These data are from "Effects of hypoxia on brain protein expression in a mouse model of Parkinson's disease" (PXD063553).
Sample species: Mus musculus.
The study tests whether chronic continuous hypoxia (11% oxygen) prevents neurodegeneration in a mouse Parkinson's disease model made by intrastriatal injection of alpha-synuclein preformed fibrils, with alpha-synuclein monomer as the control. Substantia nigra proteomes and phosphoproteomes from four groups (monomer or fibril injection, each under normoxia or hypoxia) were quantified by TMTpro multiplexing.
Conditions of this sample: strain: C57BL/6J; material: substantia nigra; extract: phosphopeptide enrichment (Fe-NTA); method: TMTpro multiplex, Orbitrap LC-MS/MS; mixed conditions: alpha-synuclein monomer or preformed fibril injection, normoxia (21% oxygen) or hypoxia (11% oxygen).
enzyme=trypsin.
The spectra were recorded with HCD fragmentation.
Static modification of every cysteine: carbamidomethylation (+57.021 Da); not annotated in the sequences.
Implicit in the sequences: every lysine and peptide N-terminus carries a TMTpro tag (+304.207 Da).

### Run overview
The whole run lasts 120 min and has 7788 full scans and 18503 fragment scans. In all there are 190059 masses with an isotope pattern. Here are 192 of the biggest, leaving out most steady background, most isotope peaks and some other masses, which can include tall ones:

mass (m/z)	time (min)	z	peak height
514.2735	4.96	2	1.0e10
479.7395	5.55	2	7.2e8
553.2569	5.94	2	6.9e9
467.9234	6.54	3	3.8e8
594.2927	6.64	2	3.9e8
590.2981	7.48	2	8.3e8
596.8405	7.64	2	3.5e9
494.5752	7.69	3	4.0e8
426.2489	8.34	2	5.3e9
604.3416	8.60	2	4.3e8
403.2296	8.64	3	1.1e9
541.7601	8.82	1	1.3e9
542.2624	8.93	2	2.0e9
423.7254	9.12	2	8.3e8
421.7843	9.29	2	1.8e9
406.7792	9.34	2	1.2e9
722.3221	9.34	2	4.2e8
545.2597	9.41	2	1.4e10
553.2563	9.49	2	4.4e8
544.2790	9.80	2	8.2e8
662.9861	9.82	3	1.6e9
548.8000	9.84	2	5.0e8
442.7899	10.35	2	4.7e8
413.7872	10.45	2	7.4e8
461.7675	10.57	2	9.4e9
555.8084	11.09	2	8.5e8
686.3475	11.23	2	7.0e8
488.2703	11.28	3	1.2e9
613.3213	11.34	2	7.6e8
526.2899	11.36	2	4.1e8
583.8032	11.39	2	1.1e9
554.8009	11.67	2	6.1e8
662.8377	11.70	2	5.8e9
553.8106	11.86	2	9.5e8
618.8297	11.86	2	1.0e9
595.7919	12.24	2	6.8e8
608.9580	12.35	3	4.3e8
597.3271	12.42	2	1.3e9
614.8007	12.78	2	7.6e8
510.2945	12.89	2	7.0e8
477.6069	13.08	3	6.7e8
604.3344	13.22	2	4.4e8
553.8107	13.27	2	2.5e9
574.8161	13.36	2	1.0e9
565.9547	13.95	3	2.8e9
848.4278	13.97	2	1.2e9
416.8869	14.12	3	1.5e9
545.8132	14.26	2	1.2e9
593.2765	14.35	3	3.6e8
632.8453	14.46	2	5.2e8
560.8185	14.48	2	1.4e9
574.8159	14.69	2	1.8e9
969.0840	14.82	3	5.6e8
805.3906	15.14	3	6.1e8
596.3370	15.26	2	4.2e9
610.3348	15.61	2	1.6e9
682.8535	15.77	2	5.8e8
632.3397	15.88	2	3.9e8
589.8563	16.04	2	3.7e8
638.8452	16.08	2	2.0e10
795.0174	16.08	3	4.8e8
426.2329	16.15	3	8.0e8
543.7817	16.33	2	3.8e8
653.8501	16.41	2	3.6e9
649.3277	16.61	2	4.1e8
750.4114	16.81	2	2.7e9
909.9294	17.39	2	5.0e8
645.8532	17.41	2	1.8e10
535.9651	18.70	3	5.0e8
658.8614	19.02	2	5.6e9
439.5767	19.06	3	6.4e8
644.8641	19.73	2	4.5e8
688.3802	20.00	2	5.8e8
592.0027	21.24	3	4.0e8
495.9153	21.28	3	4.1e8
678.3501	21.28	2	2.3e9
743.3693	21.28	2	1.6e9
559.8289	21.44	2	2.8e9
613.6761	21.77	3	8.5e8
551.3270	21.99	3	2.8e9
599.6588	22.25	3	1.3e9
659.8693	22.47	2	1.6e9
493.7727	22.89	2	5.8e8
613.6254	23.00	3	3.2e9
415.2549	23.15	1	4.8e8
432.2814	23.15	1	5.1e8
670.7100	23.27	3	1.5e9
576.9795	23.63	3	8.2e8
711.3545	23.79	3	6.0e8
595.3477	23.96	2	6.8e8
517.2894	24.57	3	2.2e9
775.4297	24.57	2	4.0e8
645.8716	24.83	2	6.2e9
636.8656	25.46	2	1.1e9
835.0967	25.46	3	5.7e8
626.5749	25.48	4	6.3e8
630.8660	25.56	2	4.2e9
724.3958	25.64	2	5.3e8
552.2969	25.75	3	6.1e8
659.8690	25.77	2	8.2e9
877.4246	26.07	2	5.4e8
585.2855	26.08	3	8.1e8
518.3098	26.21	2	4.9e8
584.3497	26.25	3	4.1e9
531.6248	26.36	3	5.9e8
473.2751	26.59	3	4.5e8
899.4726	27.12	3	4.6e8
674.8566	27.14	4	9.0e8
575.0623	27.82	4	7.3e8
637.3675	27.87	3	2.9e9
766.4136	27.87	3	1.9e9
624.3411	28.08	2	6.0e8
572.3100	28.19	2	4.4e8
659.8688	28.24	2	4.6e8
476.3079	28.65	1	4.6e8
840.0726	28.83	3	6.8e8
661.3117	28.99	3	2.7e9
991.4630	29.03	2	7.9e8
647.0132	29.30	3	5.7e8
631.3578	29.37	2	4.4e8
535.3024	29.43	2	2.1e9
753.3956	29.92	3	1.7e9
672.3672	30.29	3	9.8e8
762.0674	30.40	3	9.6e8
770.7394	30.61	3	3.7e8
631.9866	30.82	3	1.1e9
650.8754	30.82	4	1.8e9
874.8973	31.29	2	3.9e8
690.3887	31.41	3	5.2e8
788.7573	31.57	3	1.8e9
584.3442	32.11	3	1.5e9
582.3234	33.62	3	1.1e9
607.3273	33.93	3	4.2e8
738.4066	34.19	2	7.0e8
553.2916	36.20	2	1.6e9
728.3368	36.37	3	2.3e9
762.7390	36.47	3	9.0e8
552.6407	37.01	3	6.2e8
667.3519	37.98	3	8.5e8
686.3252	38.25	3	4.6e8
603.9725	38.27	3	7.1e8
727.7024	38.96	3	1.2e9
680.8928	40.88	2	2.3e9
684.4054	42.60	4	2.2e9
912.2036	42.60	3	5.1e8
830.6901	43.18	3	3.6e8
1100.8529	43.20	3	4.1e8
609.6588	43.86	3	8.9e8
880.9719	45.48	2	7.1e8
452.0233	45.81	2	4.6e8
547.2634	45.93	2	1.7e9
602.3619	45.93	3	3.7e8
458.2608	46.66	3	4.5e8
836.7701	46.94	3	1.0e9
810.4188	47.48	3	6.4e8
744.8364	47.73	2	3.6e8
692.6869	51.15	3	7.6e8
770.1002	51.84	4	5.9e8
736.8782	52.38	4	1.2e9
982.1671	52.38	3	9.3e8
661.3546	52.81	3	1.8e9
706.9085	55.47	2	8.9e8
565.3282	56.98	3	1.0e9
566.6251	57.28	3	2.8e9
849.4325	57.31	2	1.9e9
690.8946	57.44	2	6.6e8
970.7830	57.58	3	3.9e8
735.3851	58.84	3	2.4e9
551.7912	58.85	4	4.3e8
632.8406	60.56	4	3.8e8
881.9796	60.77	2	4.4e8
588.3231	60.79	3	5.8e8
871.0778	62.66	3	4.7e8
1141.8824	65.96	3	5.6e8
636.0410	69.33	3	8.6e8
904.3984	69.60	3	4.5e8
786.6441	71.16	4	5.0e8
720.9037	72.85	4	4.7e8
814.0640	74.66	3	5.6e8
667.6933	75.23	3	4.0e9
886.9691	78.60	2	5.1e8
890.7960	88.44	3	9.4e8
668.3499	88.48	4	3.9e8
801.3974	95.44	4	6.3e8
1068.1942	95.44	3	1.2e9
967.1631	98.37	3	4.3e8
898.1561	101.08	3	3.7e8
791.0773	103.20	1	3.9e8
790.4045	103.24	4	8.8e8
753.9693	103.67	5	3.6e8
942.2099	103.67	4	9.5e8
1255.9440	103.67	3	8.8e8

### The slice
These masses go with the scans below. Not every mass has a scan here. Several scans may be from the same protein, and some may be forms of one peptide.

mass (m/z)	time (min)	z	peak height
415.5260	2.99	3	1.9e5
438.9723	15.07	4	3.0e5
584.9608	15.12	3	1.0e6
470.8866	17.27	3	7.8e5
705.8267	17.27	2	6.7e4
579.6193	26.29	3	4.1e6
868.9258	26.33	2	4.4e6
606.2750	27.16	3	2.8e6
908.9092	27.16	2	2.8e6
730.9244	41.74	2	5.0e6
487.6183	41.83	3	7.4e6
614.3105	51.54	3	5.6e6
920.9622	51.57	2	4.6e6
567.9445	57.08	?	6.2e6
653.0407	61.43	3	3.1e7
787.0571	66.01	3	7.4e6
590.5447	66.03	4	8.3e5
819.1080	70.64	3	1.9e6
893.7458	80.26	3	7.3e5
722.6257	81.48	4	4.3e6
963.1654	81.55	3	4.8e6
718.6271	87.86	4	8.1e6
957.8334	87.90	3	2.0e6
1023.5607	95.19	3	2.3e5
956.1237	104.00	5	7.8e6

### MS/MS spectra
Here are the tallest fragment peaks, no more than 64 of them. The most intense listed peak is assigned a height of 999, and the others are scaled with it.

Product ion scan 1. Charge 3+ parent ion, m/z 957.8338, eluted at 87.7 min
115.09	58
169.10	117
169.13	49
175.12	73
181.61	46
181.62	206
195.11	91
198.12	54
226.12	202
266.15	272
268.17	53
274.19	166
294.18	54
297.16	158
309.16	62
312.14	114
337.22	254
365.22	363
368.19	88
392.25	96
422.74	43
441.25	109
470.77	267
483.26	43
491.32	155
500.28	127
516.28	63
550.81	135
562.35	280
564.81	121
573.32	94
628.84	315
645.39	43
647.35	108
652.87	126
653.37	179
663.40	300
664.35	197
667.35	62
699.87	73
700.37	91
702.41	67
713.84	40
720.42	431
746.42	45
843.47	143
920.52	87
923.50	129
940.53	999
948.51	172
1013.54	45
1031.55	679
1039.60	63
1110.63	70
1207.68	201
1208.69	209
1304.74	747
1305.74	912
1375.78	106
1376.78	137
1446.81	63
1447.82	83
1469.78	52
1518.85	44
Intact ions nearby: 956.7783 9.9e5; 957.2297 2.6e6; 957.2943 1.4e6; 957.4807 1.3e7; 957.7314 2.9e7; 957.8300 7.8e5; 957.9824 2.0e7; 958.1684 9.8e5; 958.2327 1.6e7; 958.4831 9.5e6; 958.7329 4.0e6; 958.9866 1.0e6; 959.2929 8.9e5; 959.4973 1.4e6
Peak labels:
175.12	y1 +R
274.19	y2 +V
500.28	y4 +PE
647.35	y5 +F
746.42	y6 +V
843.47	y7 +P
940.53	y8 +P
470.77	y8^2
1039.60	y9 +V
1110.63	y10 +A
1207.68	y11 +P
1304.74	y12 +P
652.87	y12^2
1375.78	y13 +A
1446.81	y14 +A
392.25	b1 +S
491.32	b2 +V
562.35	b3 +A
663.40	b4 +T
720.42	b5 +G
948.51	b7 +PM
483.26	y4-NH3
923.50	y8-NH3
645.39	b4-H2O
702.41	b5-H2O
1031.55	b8-H3PO4
1469.78	b13-H3PO4
920.52	a7
169.10	internal AP
195.11	internal PP
198.12	internal PQ-CO
226.12	internal PQ
266.15	internal APP
268.17	internal PAV
294.18	internal VPP
297.16	internal PQA
365.22	internal PPAV
368.19	internal PQAA
441.25	internal PPVF
667.35	internal PPVFPE
653.37	y12^2 M+1
1208.69	y11 M+1
1305.74	y12 M+1
1376.78	y13 M+1
1447.82	y14 M+1
Potential peptides:
1) SVATGPMT[Phospho]PQAAAPPAVPPVFPEVR 99%
Protein: G protein-regulated inducer of neurite outgrowth 1 (Gprin1, Q3UNH4)

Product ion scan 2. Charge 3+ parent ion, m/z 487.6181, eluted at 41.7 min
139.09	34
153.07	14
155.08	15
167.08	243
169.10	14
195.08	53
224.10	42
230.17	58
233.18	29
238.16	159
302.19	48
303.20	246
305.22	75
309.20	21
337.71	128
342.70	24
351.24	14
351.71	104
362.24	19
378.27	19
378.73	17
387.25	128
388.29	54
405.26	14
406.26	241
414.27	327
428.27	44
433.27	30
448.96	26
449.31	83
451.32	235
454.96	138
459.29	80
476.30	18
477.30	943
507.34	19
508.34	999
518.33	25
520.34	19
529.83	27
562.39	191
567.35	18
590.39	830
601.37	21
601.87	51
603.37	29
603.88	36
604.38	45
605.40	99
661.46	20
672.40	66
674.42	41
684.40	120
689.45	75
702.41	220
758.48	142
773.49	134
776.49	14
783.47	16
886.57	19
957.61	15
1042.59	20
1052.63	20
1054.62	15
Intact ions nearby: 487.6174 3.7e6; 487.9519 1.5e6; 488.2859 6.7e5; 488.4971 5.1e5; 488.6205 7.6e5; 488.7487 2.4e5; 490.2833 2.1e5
Peak labels:
451.32	y1 +K
508.34	y2 +G
605.40	y3 +P
303.20	y3^2
406.26	b1 +T
477.30	b2 +A
590.39	b3 +L
689.45	b4 +V
674.42	y4-H3PO4
337.71	y4-H3PO4^2
773.49	y5-H3PO4
387.25	y5-H3PO4^2
886.57	y6-H3PO4
957.61	y7-H3PO4
459.29	b2-H2O
758.48	b5-H3PO4
378.27	a1
449.31	a2
562.39	a3
661.46	a4
454.96	precursor-H3PO4^3
155.08	internal PG
305.22	cleaved tag
Potential peptides:
1) TALVS[Phospho]PGK 99%
Protein: G protein-regulated inducer of neurite outgrowth 1 (Gprin1, Q3UNH4)

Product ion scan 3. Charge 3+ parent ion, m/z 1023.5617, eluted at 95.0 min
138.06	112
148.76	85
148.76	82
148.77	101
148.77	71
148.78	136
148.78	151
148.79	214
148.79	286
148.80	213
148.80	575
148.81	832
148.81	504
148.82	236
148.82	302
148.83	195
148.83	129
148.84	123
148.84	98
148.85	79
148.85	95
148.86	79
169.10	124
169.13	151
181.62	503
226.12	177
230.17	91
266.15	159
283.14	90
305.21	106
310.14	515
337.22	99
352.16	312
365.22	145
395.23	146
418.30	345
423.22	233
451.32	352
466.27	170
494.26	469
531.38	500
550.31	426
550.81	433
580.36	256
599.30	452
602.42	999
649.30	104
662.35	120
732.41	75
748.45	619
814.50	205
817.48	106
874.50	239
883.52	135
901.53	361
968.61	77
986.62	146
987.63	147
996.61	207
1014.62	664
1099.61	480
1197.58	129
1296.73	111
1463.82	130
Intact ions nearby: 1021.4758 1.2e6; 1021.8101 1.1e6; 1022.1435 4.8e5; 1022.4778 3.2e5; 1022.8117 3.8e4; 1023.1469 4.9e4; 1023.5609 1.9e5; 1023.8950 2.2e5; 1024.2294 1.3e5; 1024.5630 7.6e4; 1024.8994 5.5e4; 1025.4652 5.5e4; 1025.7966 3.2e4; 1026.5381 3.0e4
Peak labels:
451.32	y1 +K
580.36	y2 +E
748.45	y4 +PA
1197.58	y8
599.30	y8^2
418.30	b1 +L
531.38	b2 +L
602.42	b3 +A
814.50	b5 +PD
901.53	b6 +S
1014.62	b7 +L
817.48	y5-H3PO4
874.50	y6-H3PO4
1099.61	y8-H3PO4
550.31	y8-H3PO4^2
1463.82	y12-H3PO4
732.41	y12-H3PO4^2
883.52	b6-H2O
996.61	b7-H2O
986.62	a7
169.10	internal AP
226.12	internal PQ
266.15	internal PAP
283.14	internal PQG
310.14	internal PPD
365.22	internal PAPV
395.23	internal SLPP
423.22	internal LPPD
494.26	internal PPDLA
305.21	cleaved tag
550.81	y8-H3PO4^2 M+1
987.63	a7 M+1
Potential peptides:
1) LLAPDSLPPDLAPAPVPQGS[Phospho]PAEK 99%
Protein: Telomerase Cajal body protein 1 (Wrap53, Q8VC51)

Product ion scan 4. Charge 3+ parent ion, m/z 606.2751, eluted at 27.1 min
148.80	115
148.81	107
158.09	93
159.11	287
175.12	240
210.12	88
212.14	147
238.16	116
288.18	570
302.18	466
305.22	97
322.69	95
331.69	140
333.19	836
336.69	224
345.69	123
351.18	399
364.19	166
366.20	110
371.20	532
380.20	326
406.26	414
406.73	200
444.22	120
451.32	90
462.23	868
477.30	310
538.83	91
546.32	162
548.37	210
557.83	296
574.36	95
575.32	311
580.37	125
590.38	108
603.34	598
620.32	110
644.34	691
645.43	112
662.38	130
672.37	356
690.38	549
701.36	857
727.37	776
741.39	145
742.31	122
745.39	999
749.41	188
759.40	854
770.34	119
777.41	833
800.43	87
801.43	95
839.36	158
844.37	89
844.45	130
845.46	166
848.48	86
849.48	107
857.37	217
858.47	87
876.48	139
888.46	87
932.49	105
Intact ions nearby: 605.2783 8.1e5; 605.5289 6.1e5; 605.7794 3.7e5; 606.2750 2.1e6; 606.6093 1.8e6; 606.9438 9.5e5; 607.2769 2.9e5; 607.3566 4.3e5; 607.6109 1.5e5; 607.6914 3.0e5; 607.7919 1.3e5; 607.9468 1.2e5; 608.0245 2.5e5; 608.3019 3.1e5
Peak labels:
175.12	y1 +R
333.19	y3 +GT
462.23	y4 +E
575.32	y5 +L
742.31	y6 +S[Phospho]
406.26	b1 +T
477.30	b2 +A
158.09	y1-NH3
444.22	y4-H2O
644.34	y6-H3PO4
745.39	y7-H3PO4
844.45	y8-H3PO4
546.32	b3-H3PO4
603.34	b4-H3PO4
690.38	b5-H3PO4
770.34	b5-H2O
777.41	b6-H3PO4
857.37	b6-H2O
876.48	b7-H3PO4
305.22	cleaved tag
Potential peptides:
1) TAS[Phospho]GSSVTS[Phospho]LEGTR 98%
Protein: Protein NDRG1 (Ndrg1, Q62433)

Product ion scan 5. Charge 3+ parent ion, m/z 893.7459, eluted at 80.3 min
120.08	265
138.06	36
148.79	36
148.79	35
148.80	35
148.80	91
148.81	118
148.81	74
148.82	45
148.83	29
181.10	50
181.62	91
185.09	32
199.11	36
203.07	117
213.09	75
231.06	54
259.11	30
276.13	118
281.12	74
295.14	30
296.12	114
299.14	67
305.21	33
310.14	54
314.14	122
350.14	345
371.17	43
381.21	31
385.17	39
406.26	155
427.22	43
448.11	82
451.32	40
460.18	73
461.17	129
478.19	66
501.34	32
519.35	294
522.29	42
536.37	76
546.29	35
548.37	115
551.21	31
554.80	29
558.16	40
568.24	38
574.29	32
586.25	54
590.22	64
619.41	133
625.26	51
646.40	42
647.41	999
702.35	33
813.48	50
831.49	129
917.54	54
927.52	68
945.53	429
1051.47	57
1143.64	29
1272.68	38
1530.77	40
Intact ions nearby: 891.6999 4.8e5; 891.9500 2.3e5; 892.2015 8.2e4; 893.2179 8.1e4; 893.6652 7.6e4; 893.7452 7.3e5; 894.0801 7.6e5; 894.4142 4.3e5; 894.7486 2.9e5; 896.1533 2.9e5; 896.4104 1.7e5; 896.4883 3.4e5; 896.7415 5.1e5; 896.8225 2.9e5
Peak labels:
448.11	y3 +FS[Phospho]D
406.26	b1 +T
519.35	b2 +L
647.41	b3 +Q
831.49	b5 +PS
945.53	b6 +N
1143.64	b8 +PT
1272.68	b9 +E
1530.77	b12 +GSN
203.07	y2-H3PO4
350.14	y3-H3PO4
478.19	y4-H3PO4
558.16	y4-H2O
625.26	y5-H3PO4
1051.47	y9-H3PO4
501.34	b2-H2O
813.48	b5-H2O
927.52	b6-H2O
619.41	a3
917.54	a6
181.10	internal PT-H2O
185.09	internal PS
199.11	internal PT
213.09	internal PD
276.13	internal FQ
281.12	internal PSN-H2O
296.12	internal PDT-H2O
299.14	internal PSN
314.14	internal PDT
385.17	internal PTEG
427.22	internal PDTL
574.29	internal PDTLF
586.25	internal PTEGSN
702.35	internal PDTLFQ
120.08	immonium F
305.21	cleaved tag
Potential peptides:
1) TLQPSNPTEGSNPDTLFQFS[Phospho]D 99%
Protein: Ribosomal protein S6 kinase alpha-5 (Rps6ka5, Q8C050)

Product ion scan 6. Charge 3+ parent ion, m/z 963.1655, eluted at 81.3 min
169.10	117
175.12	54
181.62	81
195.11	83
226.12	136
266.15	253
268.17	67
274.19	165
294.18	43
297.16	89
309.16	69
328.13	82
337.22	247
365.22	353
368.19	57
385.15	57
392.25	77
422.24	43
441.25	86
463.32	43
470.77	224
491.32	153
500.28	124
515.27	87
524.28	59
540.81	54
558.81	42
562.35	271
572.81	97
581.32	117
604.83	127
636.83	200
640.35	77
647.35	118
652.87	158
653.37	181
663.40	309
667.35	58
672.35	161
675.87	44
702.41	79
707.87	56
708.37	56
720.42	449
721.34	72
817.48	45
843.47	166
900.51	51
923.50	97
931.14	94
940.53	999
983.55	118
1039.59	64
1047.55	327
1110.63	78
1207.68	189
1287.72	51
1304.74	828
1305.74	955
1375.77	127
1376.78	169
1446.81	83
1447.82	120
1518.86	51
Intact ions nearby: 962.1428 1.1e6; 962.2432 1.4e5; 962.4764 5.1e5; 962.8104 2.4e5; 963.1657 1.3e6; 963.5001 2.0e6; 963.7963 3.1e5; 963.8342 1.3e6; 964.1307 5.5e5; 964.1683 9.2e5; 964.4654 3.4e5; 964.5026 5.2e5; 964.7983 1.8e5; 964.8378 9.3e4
Relative to scan 1, the neutral mass is about 16.00 Da heavier. Shared peaks include scan 1's y8^2, y9, y10, y11, y12, y12^2, y13 and y14.
Peak labels:
175.12	y1 +R
274.19	y2 +V
500.28	y4 +PE
647.35	y5 +F
843.47	y7 +PV
422.24	y7^2
940.53	y8 +P
470.77	y8^2
1039.59	y9 +V
1110.63	y10 +A
1207.68	y11 +P
1304.74	y12 +P
652.87	y12^2
1375.77	y13 +A
1446.81	y14 +A
392.25	b1 +S
491.32	b2 +V
562.35	b3 +A
663.40	b4 +T
720.42	b5 +G
817.48	b6 +P
923.50	y8-NH3
1287.72	y12-NH3
702.41	b5-H2O
900.51	b7-CH4SO
1047.55	b8-H3PO4
463.32	a2
169.10	internal AP
195.11	internal PP
226.12	internal PQ
266.15	internal APP
268.17	internal PAV
294.18	internal VPP
297.16	internal PQA
365.22	internal PPAV
368.19	internal PQAA
441.25	internal PPVF
667.35	internal PPVFPE
653.37	y12^2 M+1
1305.74	y12 M+1
1376.78	y13 M+1
1447.82	y14 M+1
Potential peptides:
1) SVATGPM[Oxidation]T[Phospho]PQAAAPPAVPPVFPEVR 99%
Protein: G protein-regulated inducer of neurite outgrowth 1 (Gprin1, Q3UNH4)

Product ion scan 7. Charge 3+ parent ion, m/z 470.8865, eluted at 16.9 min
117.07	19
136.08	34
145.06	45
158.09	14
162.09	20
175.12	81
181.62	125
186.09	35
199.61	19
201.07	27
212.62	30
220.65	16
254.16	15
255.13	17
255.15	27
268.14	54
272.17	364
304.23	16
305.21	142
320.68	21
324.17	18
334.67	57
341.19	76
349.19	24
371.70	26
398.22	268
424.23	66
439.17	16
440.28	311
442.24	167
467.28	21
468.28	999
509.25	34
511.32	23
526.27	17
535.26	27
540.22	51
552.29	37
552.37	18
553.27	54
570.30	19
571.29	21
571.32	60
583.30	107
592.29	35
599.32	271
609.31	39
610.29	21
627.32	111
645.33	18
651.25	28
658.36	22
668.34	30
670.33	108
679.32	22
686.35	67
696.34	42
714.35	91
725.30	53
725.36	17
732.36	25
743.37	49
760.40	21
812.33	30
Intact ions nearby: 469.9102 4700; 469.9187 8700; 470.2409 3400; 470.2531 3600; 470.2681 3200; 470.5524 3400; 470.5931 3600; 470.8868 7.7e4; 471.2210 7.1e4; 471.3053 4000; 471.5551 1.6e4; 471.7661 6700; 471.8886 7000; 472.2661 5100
Peak labels:
175.12	y1 +R
272.17	y2 +P
439.17	y3 +S[Phospho]
540.22	y4 +T
725.30	y6 +GQ
812.33	y7 +S
468.28	b1 +Y
599.32	b2 +M
686.35	b3 +S
743.37	b4 +G
158.09	y1-NH3
254.16	y2-H2O
255.15	y2-NH3
341.19	y3-H3PO4
442.24	y4-H3PO4
570.30	y5-H3PO4
651.25	y5-NH3
627.32	y6-H3PO4
714.35	y7-H3PO4
668.34	b3-H2O
725.36	b4-H2O
440.28	a1
571.32	a2
658.36	a3
117.07	internal SG-CO
145.06	internal SG
186.09	internal GQ
136.08	immonium Y
305.21	cleaved tag
Potential peptides:
1) YMSGQTS[Phospho]PR 99%
Protein: Rab5 GDP/GTP exchange factor (Rabgef1, Q9JM13)

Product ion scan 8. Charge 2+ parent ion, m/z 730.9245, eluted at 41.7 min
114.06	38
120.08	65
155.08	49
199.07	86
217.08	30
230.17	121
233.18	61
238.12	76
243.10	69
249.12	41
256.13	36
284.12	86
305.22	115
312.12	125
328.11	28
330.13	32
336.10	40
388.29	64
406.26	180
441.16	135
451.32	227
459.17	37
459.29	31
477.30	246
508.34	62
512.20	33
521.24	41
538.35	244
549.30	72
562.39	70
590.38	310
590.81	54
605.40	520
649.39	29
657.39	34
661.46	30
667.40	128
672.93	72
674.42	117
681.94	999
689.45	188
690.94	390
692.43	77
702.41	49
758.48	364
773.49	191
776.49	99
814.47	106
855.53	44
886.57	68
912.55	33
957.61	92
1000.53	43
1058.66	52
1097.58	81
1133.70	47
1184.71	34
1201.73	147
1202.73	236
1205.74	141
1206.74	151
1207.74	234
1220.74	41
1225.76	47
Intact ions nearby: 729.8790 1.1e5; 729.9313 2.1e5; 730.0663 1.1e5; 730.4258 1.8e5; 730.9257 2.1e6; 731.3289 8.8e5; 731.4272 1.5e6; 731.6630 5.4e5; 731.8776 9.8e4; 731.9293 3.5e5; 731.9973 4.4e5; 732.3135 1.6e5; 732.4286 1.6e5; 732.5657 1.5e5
Same neutral mass as scan 2, at another charge and at about the same time. The peaks in common include that scan's b1, b2, b3, b4, y1, y2 and y3.
Peak labels:
451.32	y1 +K
508.34	y2 +G
605.40	y3 +P
406.26	b1 +T
477.30	b2 +A
590.38	b3 +L
689.45	b4 +V
674.42	y4-H3PO4
773.49	y5-H3PO4
886.57	y6-H3PO4
957.61	y7-H3PO4
459.29	b2-H2O
758.48	b5-H3PO4
855.53	b6-H3PO4
912.55	b7-H3PO4
562.39	a3
661.46	a4
681.94	precursor-H3PO4^2
155.08	internal PG
305.22	cleaved tag
Potential peptides:
1) TALVS[Phospho]PGK 99%
Protein: G protein-regulated inducer of neurite outgrowth 1 (Gprin1, Q3UNH4)

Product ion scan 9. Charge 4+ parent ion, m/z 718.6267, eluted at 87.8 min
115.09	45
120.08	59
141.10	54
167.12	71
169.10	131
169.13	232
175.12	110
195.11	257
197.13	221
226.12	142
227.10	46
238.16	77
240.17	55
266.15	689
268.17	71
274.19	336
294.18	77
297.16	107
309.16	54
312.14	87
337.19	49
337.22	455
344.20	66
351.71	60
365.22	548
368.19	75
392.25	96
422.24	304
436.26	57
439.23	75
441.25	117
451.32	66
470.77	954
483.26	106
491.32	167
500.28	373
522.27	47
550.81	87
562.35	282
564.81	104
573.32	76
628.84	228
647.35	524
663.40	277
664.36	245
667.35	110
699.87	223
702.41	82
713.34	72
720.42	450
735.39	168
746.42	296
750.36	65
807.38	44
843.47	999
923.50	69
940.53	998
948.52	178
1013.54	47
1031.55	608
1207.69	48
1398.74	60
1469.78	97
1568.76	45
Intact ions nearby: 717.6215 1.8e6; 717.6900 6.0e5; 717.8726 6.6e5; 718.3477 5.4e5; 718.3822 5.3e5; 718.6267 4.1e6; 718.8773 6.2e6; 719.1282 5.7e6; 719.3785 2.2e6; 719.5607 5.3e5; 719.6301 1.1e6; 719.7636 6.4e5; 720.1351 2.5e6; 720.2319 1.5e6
Same neutral mass as scan 1, in a different charge state and at about the same time. Shared peaks include scan 1's y2, y4, y5, y6, y7, y8, y8^2 and y11.
Peak labels:
175.12	y1 +R
274.19	y2 +V
500.28	y4 +PE
647.35	y5 +F
746.42	y6 +V
843.47	y7 +P
422.24	y7^2
940.53	y8 +P
470.77	y8^2
1207.69	y11 +PAV
392.25	b1 +S
491.32	b2 +V
562.35	b3 +A
663.40	b4 +T
720.42	b5 +G
948.52	b7 +PM
483.26	y4-NH3
923.50	y8-NH3
702.41	b5-H2O
1031.55	b8-H3PO4
1398.74	b12-H3PO4
1469.78	b13-H3PO4
141.10	internal AP-CO
167.12	internal PP-CO
169.10	internal AP
169.13	internal VP-CO
195.11	internal PP
197.13	internal VP
226.12	internal PQ
227.10	internal PE
266.15	internal APP
268.17	internal PAV
294.18	internal VPP
297.16	internal PQA
337.19	internal AAPP
344.20	internal PVF
365.22	internal PPAV
368.19	internal PQAA
439.23	internal PQAAA
441.25	internal PPVF
667.35	internal PPVFPE
120.08	immonium F
Potential peptides:
1) SVATGPMT[Phospho]PQAAAPPAVPPVFPEVR 99%
Protein: G protein-regulated inducer of neurite outgrowth 1 (Gprin1, Q3UNH4)

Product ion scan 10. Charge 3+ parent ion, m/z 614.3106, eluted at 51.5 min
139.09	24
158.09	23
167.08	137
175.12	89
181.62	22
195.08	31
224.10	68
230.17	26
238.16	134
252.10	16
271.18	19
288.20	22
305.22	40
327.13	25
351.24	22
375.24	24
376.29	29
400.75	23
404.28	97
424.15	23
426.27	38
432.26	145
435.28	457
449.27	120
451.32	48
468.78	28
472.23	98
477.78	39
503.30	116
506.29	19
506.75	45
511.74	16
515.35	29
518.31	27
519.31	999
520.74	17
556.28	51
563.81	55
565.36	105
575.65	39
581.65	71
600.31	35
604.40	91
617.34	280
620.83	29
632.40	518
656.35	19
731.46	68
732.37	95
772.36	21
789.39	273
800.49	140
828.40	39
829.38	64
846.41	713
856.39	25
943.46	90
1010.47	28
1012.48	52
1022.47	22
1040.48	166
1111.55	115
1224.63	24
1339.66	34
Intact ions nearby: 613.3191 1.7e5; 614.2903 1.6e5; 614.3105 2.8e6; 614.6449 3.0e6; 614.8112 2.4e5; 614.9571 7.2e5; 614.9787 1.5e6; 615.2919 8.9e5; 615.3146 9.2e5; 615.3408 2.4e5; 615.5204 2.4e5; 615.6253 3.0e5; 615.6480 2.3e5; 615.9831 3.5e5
Peak labels:
175.12	y1 +R
288.20	y2 +L
375.24	y3 +S
432.26	y4 +G
503.30	y5 +A
617.34	y6 +N
732.37	y7 +D
789.39	y8 +G
846.41	y9 +G
943.46	y10 +P
472.23	y10^2
404.28	b1 +V
519.31	b2 +D
632.40	b3 +I
731.46	b4 +V
158.09	y1-NH3
271.18	y2-NH3
600.31	y6-NH3
772.36	y8-NH3
828.40	y9-H2O
829.38	y9-NH3
1012.48	y11-H3PO4
506.75	y11-H3PO4^2
1111.55	y12-H3PO4
556.28	y12-H3PO4^2
1224.63	y13-H3PO4
1339.66	y14-H3PO4
800.49	b5-H3PO4
376.29	a1
604.40	a3
581.65	precursor-H3PO4^3
327.13	internal PGGD
305.22	cleaved tag
Potential peptides:
1) VDIVS[Phospho]PGGDNAGSLR 99%
Protein: G protein-regulated inducer of neurite outgrowth 1 (Gprin1, Q3UNH4)

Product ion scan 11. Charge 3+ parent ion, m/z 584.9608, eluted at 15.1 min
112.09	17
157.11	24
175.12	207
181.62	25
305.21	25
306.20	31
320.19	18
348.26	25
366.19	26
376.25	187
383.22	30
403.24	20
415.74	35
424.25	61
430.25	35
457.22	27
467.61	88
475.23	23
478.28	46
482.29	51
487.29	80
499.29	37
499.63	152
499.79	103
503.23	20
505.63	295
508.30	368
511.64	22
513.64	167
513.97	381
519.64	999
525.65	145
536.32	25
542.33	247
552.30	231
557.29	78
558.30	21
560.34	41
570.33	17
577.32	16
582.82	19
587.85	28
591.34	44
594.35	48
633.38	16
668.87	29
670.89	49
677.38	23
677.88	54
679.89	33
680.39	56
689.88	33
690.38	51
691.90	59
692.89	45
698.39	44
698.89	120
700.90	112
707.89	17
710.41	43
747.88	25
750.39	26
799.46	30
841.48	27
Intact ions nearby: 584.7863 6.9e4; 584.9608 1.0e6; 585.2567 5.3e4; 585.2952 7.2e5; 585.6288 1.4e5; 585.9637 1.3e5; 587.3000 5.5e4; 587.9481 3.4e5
Peak labels:
175.12	y1 +R
557.29	y9^2
376.25	b1 +A
157.11	y1-H2O
594.35	y5-H3PO4
424.25	y7-H3PO4^2
508.30	y9-H3PO4^2
542.33	b3-H3PO4
710.41	b5-H3PO4
482.29	b7-H3PO4^2
348.26	a1
552.30	precursor-H3PO4^3
112.09	immonium R-NH3
305.21	cleaved tag
Potential peptides:
1) APS[Phospho]PAPRPPS[Phospho]RR 90%
Protein: G protein-regulated inducer of neurite outgrowth 1 (Gprin1, Q3UNH4)

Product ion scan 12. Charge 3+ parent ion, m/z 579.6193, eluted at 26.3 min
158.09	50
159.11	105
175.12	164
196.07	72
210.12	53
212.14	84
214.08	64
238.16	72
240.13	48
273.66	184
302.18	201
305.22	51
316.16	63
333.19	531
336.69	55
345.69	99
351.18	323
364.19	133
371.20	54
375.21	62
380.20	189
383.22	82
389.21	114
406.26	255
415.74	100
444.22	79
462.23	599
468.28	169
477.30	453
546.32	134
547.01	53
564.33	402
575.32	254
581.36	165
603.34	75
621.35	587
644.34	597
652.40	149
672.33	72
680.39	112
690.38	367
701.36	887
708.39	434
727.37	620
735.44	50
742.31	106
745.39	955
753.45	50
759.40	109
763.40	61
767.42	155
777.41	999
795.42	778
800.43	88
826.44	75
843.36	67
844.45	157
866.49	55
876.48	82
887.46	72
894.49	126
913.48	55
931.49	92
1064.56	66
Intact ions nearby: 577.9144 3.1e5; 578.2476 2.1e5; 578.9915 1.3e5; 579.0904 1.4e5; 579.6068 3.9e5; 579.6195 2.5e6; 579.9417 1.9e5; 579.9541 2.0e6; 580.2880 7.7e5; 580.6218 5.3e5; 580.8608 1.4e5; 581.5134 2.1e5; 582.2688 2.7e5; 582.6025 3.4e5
Compared with scan 4, this peptide measures about 79.97 Da lighter. The peaks in common include scan 4's b1, b2, y1, y3, y4, y5 and y6.
Peak labels:
175.12	y1 +R
333.19	y3 +GT
462.23	y4 +E
575.32	y5 +L
742.31	y6 +S[Phospho]
843.36	y7 +T
406.26	b1 +T
477.30	b2 +A
564.33	b3 +S
621.35	b4 +G
708.39	b5 +S
795.42	b6 +S
894.49	b7 +V
158.09	y1-NH3
316.16	y3-NH3
444.22	y4-H2O
644.34	y6-H3PO4
745.39	y7-H3PO4
844.45	y8-H3PO4
931.49	y9-H3PO4
546.32	b3-H2O
603.34	b4-H2O
690.38	b5-H2O
777.41	b6-H2O
876.48	b7-H2O
1064.56	b9-H3PO4
680.39	a5
767.42	a6
866.49	a7
305.22	cleaved tag
Potential peptides:
1) TASGSSVTS[Phospho]LEGTR 98%
Protein: Protein NDRG1 (Ndrg1, Q62433)

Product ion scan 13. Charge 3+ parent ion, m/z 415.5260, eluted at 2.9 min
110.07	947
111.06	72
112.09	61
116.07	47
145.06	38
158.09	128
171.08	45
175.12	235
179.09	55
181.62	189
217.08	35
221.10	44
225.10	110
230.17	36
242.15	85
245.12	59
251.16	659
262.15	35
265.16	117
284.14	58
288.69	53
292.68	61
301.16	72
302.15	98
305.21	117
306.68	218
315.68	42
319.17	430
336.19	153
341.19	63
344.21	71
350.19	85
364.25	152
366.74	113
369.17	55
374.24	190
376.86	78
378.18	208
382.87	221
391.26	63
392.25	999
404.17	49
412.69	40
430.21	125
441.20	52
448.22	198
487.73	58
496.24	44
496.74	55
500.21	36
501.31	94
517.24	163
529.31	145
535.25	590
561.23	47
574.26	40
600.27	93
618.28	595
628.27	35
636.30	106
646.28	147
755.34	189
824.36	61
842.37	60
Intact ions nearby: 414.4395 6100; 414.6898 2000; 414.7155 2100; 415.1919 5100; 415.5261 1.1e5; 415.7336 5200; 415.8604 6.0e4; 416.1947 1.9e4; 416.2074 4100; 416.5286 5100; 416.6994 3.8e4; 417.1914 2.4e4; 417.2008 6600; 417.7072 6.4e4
Peak labels:
175.12	y1 +R
262.15	y2 +S
319.17	y3 +G
448.22	y4 +E
535.25	y5 +S
392.25	b1 +S
529.31	b2 +H
265.16	b2^2
158.09	y1-NH3
245.12	y2-NH3
301.16	y3-H2O
302.15	y3-NH3
430.21	y4-H2O
517.24	y5-H2O
618.28	y6-H3PO4
755.34	y7-H3PO4
378.18	y7-H3PO4^2
306.68	b3-H3PO4^2
350.19	b4-H3PO4^2
364.25	a1
501.31	a2
382.87	precursor-H3PO4^3
145.06	internal GS
217.08	internal SE
110.07	immonium H
112.09	immonium R-NH3
305.21	cleaved tag
Potential peptides:
1) SHT[Phospho]SEGSR 70%
2) SHTS[Phospho]EGSR 30%
Protein: Protein NDRG1 (Ndrg1, Q62433)

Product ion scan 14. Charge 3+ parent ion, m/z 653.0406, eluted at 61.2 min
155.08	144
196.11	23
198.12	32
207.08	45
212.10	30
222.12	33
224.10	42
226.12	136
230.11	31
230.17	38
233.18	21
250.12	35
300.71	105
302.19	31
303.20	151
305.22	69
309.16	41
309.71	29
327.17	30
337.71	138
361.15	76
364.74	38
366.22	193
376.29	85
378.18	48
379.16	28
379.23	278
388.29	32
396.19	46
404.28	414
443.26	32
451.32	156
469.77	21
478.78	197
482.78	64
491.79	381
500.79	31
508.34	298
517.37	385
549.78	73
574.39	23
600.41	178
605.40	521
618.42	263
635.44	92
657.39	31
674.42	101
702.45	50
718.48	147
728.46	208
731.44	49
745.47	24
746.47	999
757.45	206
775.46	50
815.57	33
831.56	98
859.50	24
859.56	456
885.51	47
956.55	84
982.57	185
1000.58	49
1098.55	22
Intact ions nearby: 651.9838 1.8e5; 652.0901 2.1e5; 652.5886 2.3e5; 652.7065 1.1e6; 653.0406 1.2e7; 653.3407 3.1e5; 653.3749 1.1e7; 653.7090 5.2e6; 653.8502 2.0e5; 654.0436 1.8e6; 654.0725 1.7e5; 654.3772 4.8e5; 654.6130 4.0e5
Peak labels:
451.32	y1 +K
508.34	y2 +G
605.40	y3 +P
303.20	y3^2
1098.55	y8
549.78	y8^2
404.28	b1 +V
517.37	b2 +I
618.42	b3 +T
746.47	b4 +Q
859.56	b5 +I
674.42	y4-H3PO4
337.71	y4-H3PO4^2
775.46	y5-H3PO4
1000.58	y8-H3PO4
500.79	y8-H3PO4^2
600.41	b3-H2O
728.46	b4-H2O
376.29	a1
718.48	a4
831.56	a5
155.08	internal PG
212.10	internal TQ-H2O
226.12	internal PGA
230.11	internal TQ
327.17	internal PGAT
305.22	cleaved tag
Potential peptides:
1) VITQIPGATS[Phospho]PGK 98%
Protein: G protein-regulated inducer of neurite outgrowth 1 (Gprin1, Q3UNH4)

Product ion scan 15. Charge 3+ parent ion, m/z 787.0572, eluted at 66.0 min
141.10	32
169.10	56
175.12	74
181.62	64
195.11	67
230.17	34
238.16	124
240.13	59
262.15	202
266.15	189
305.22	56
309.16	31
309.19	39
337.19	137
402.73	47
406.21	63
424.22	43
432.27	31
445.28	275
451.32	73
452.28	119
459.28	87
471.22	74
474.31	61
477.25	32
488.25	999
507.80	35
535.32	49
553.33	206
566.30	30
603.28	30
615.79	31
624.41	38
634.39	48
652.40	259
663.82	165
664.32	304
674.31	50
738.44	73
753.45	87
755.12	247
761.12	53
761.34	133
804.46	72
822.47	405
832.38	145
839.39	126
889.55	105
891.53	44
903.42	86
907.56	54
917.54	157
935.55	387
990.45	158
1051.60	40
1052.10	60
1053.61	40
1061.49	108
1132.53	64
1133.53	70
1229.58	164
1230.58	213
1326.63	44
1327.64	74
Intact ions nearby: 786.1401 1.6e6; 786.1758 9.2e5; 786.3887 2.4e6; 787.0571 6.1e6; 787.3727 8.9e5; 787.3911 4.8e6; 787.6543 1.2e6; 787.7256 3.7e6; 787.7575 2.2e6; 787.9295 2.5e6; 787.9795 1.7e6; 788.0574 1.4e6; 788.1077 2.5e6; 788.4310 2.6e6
Peak labels:
175.12	y1 +R
262.15	y2 +S
488.25	y4 +PE
603.28	y5 +D
674.31	y6 +A
761.34	y7 +S
832.38	y8 +A
903.42	y9 +A
990.45	y10 +S
1061.49	y11 +A
1132.53	y12 +A
1229.58	y13 +P
1326.63	y14 +P
663.82	y14^2
452.28	b1 +F
553.33	b2 +T
652.40	b3 +V
753.45	b4 +T
471.22	y4-NH3
535.32	b2-H2O
634.39	b3-H2O
822.47	b5-H3PO4
935.55	b6-H3PO4
624.41	a3
141.10	internal PA-CO
169.10	internal PA
195.11	internal PP
240.13	internal PAA
266.15	internal PPA
337.19	internal PPAA
424.22	internal PPAAS
305.22	cleaved tag
1133.53	y12 M+1
1230.58	y13 M+1
Potential peptides:
1) FTVTS[Phospho]LPPAASAASADPESR 98%
Protein: Solute carrier family 12 member 5 (Slc12a5, Q91V14)

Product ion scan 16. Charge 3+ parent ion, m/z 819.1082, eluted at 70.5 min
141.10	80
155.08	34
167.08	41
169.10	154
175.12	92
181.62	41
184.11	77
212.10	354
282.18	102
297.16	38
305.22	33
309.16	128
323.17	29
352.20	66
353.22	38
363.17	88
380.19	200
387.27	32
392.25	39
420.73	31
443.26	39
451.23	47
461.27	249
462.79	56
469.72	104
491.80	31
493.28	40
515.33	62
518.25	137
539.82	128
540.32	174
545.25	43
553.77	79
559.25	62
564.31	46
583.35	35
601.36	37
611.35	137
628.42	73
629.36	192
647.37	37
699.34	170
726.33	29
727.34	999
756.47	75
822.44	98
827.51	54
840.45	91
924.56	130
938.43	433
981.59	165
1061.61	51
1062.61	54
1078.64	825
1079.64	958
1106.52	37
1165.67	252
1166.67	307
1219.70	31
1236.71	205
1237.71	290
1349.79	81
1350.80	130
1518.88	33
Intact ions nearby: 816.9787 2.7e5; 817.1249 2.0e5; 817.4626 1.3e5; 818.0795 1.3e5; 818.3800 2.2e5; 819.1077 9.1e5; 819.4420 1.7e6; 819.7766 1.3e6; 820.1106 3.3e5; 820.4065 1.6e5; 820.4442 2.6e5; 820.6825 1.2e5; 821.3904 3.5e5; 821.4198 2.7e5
Peak labels:
175.12	y1 +R
387.27	y3 +LV
515.33	y4 +Q
628.42	y5 +L
756.47	y6 +Q
827.51	y7 +A
924.56	y8 +P
462.79	y8^2
981.59	y9 +G
1078.64	y10 +P
539.82	y10^2
1165.67	y11 +S
1236.71	y12 +A
1349.79	y13 +L
392.25	b1 +S
559.25	b2 +S[Phospho]
727.34	b4 +PA
938.43	b6 +PN
1106.52	b8 +PA
1061.61	y10-NH3
461.27	b2-H3PO4
629.36	b4-H3PO4
840.45	b6-H3PO4
699.34	a4
141.10	internal PA-CO
155.08	internal PG
169.10	internal PA
184.11	internal PN-CO
212.10	internal PN
282.18	internal PAL
297.16	internal PAQ
309.16	internal PNP
323.17	internal PGPA
353.22	internal PALA
380.19	internal PAPN
451.23	internal PGPAQ
493.28	internal PNPAL
564.31	internal PNPALA
305.22	cleaved tag
1062.61	y10-NH3 M+1
1079.64	y10 M+1
1166.67	y11 M+1
1237.71	y12 M+1
1350.80	y13 M+1
Potential peptides:
1) SS[Phospho]PAPNPALASPGPAQLQLVR 98%
Protein: KN motif and ankyrin repeat domain-containing protein 3 (Kank3, Q9Z1P7)

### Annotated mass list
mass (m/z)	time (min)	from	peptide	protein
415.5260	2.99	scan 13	SHT[Phospho]SEGSR (site uncertain)	Ndrg1
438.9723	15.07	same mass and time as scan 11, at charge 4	APS[Phospho]PAPRPPS[Phospho]RR	Gprin1
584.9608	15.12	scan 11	APS[Phospho]PAPRPPS[Phospho]RR	Gprin1
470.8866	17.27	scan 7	YMSGQTS[Phospho]PR	Rabgef1
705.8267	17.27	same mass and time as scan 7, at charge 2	YMSGQTS[Phospho]PR	Rabgef1
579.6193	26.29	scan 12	TASGSSVTS[Phospho]LEGTR	Ndrg1
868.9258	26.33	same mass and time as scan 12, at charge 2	TASGSSVTS[Phospho]LEGTR	Ndrg1
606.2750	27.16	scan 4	TAS[Phospho]GSSVTS[Phospho]LEGTR	Ndrg1
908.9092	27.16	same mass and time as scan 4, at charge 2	TAS[Phospho]GSSVTS[Phospho]LEGTR	Ndrg1
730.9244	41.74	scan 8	TALVS[Phospho]PGK	Gprin1
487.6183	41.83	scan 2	TALVS[Phospho]PGK	Gprin1
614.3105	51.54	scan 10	VDIVS[Phospho]PGGDNAGSLR	Gprin1
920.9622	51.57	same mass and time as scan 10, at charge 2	VDIVS[Phospho]PGGDNAGSLR	Gprin1
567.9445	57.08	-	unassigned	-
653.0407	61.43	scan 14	VITQIPGATS[Phospho]PGK	Gprin1
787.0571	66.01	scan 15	FTVTS[Phospho]LPPAASAASADPESR	Slc12a5
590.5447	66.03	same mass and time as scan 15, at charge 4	FTVTS[Phospho]LPPAASAASADPESR	Slc12a5
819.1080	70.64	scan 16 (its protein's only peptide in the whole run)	SS[Phospho]PAPNPALASPGPAQLQLVR	Kank3 (rests on one peptide)
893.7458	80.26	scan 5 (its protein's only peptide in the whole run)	TLQPSNPTEGSNPDTLFQFS[Phospho]D	Rps6ka5 (rests on one peptide)
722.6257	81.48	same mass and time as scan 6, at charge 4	SVATGPM[Oxidation]T[Phospho]PQAAAPPAVPPVFPEVR	Gprin1
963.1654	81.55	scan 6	SVATGPM[Oxidation]T[Phospho]PQAAAPPAVPPVFPEVR	Gprin1
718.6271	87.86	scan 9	SVATGPMT[Phospho]PQAAAPPAVPPVFPEVR	Gprin1
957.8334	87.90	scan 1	SVATGPMT[Phospho]PQAAAPPAVPPVFPEVR	Gprin1
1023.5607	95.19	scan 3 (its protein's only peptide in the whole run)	LLAPDSLPPDLAPAPVPQGS[Phospho]PAEK	Wrap53 (rests on one peptide)
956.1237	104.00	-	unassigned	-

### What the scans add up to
- Scans 1, 2, 6, 8, 9, 10, 11 and 14: 5 peptides of G protein-regulated inducer of neurite outgrowth 1 (Gprin1, Q3UNH4). These scans cover residues 178-192, 515-522, 567-579, 762-773 and 788-812 of its 932 residues.
- Scans 4, 12 and 13: 2 peptides of Protein NDRG1 (Ndrg1, Q62433). These scans cover residues 328-341 and 354-361 of its 394 residues.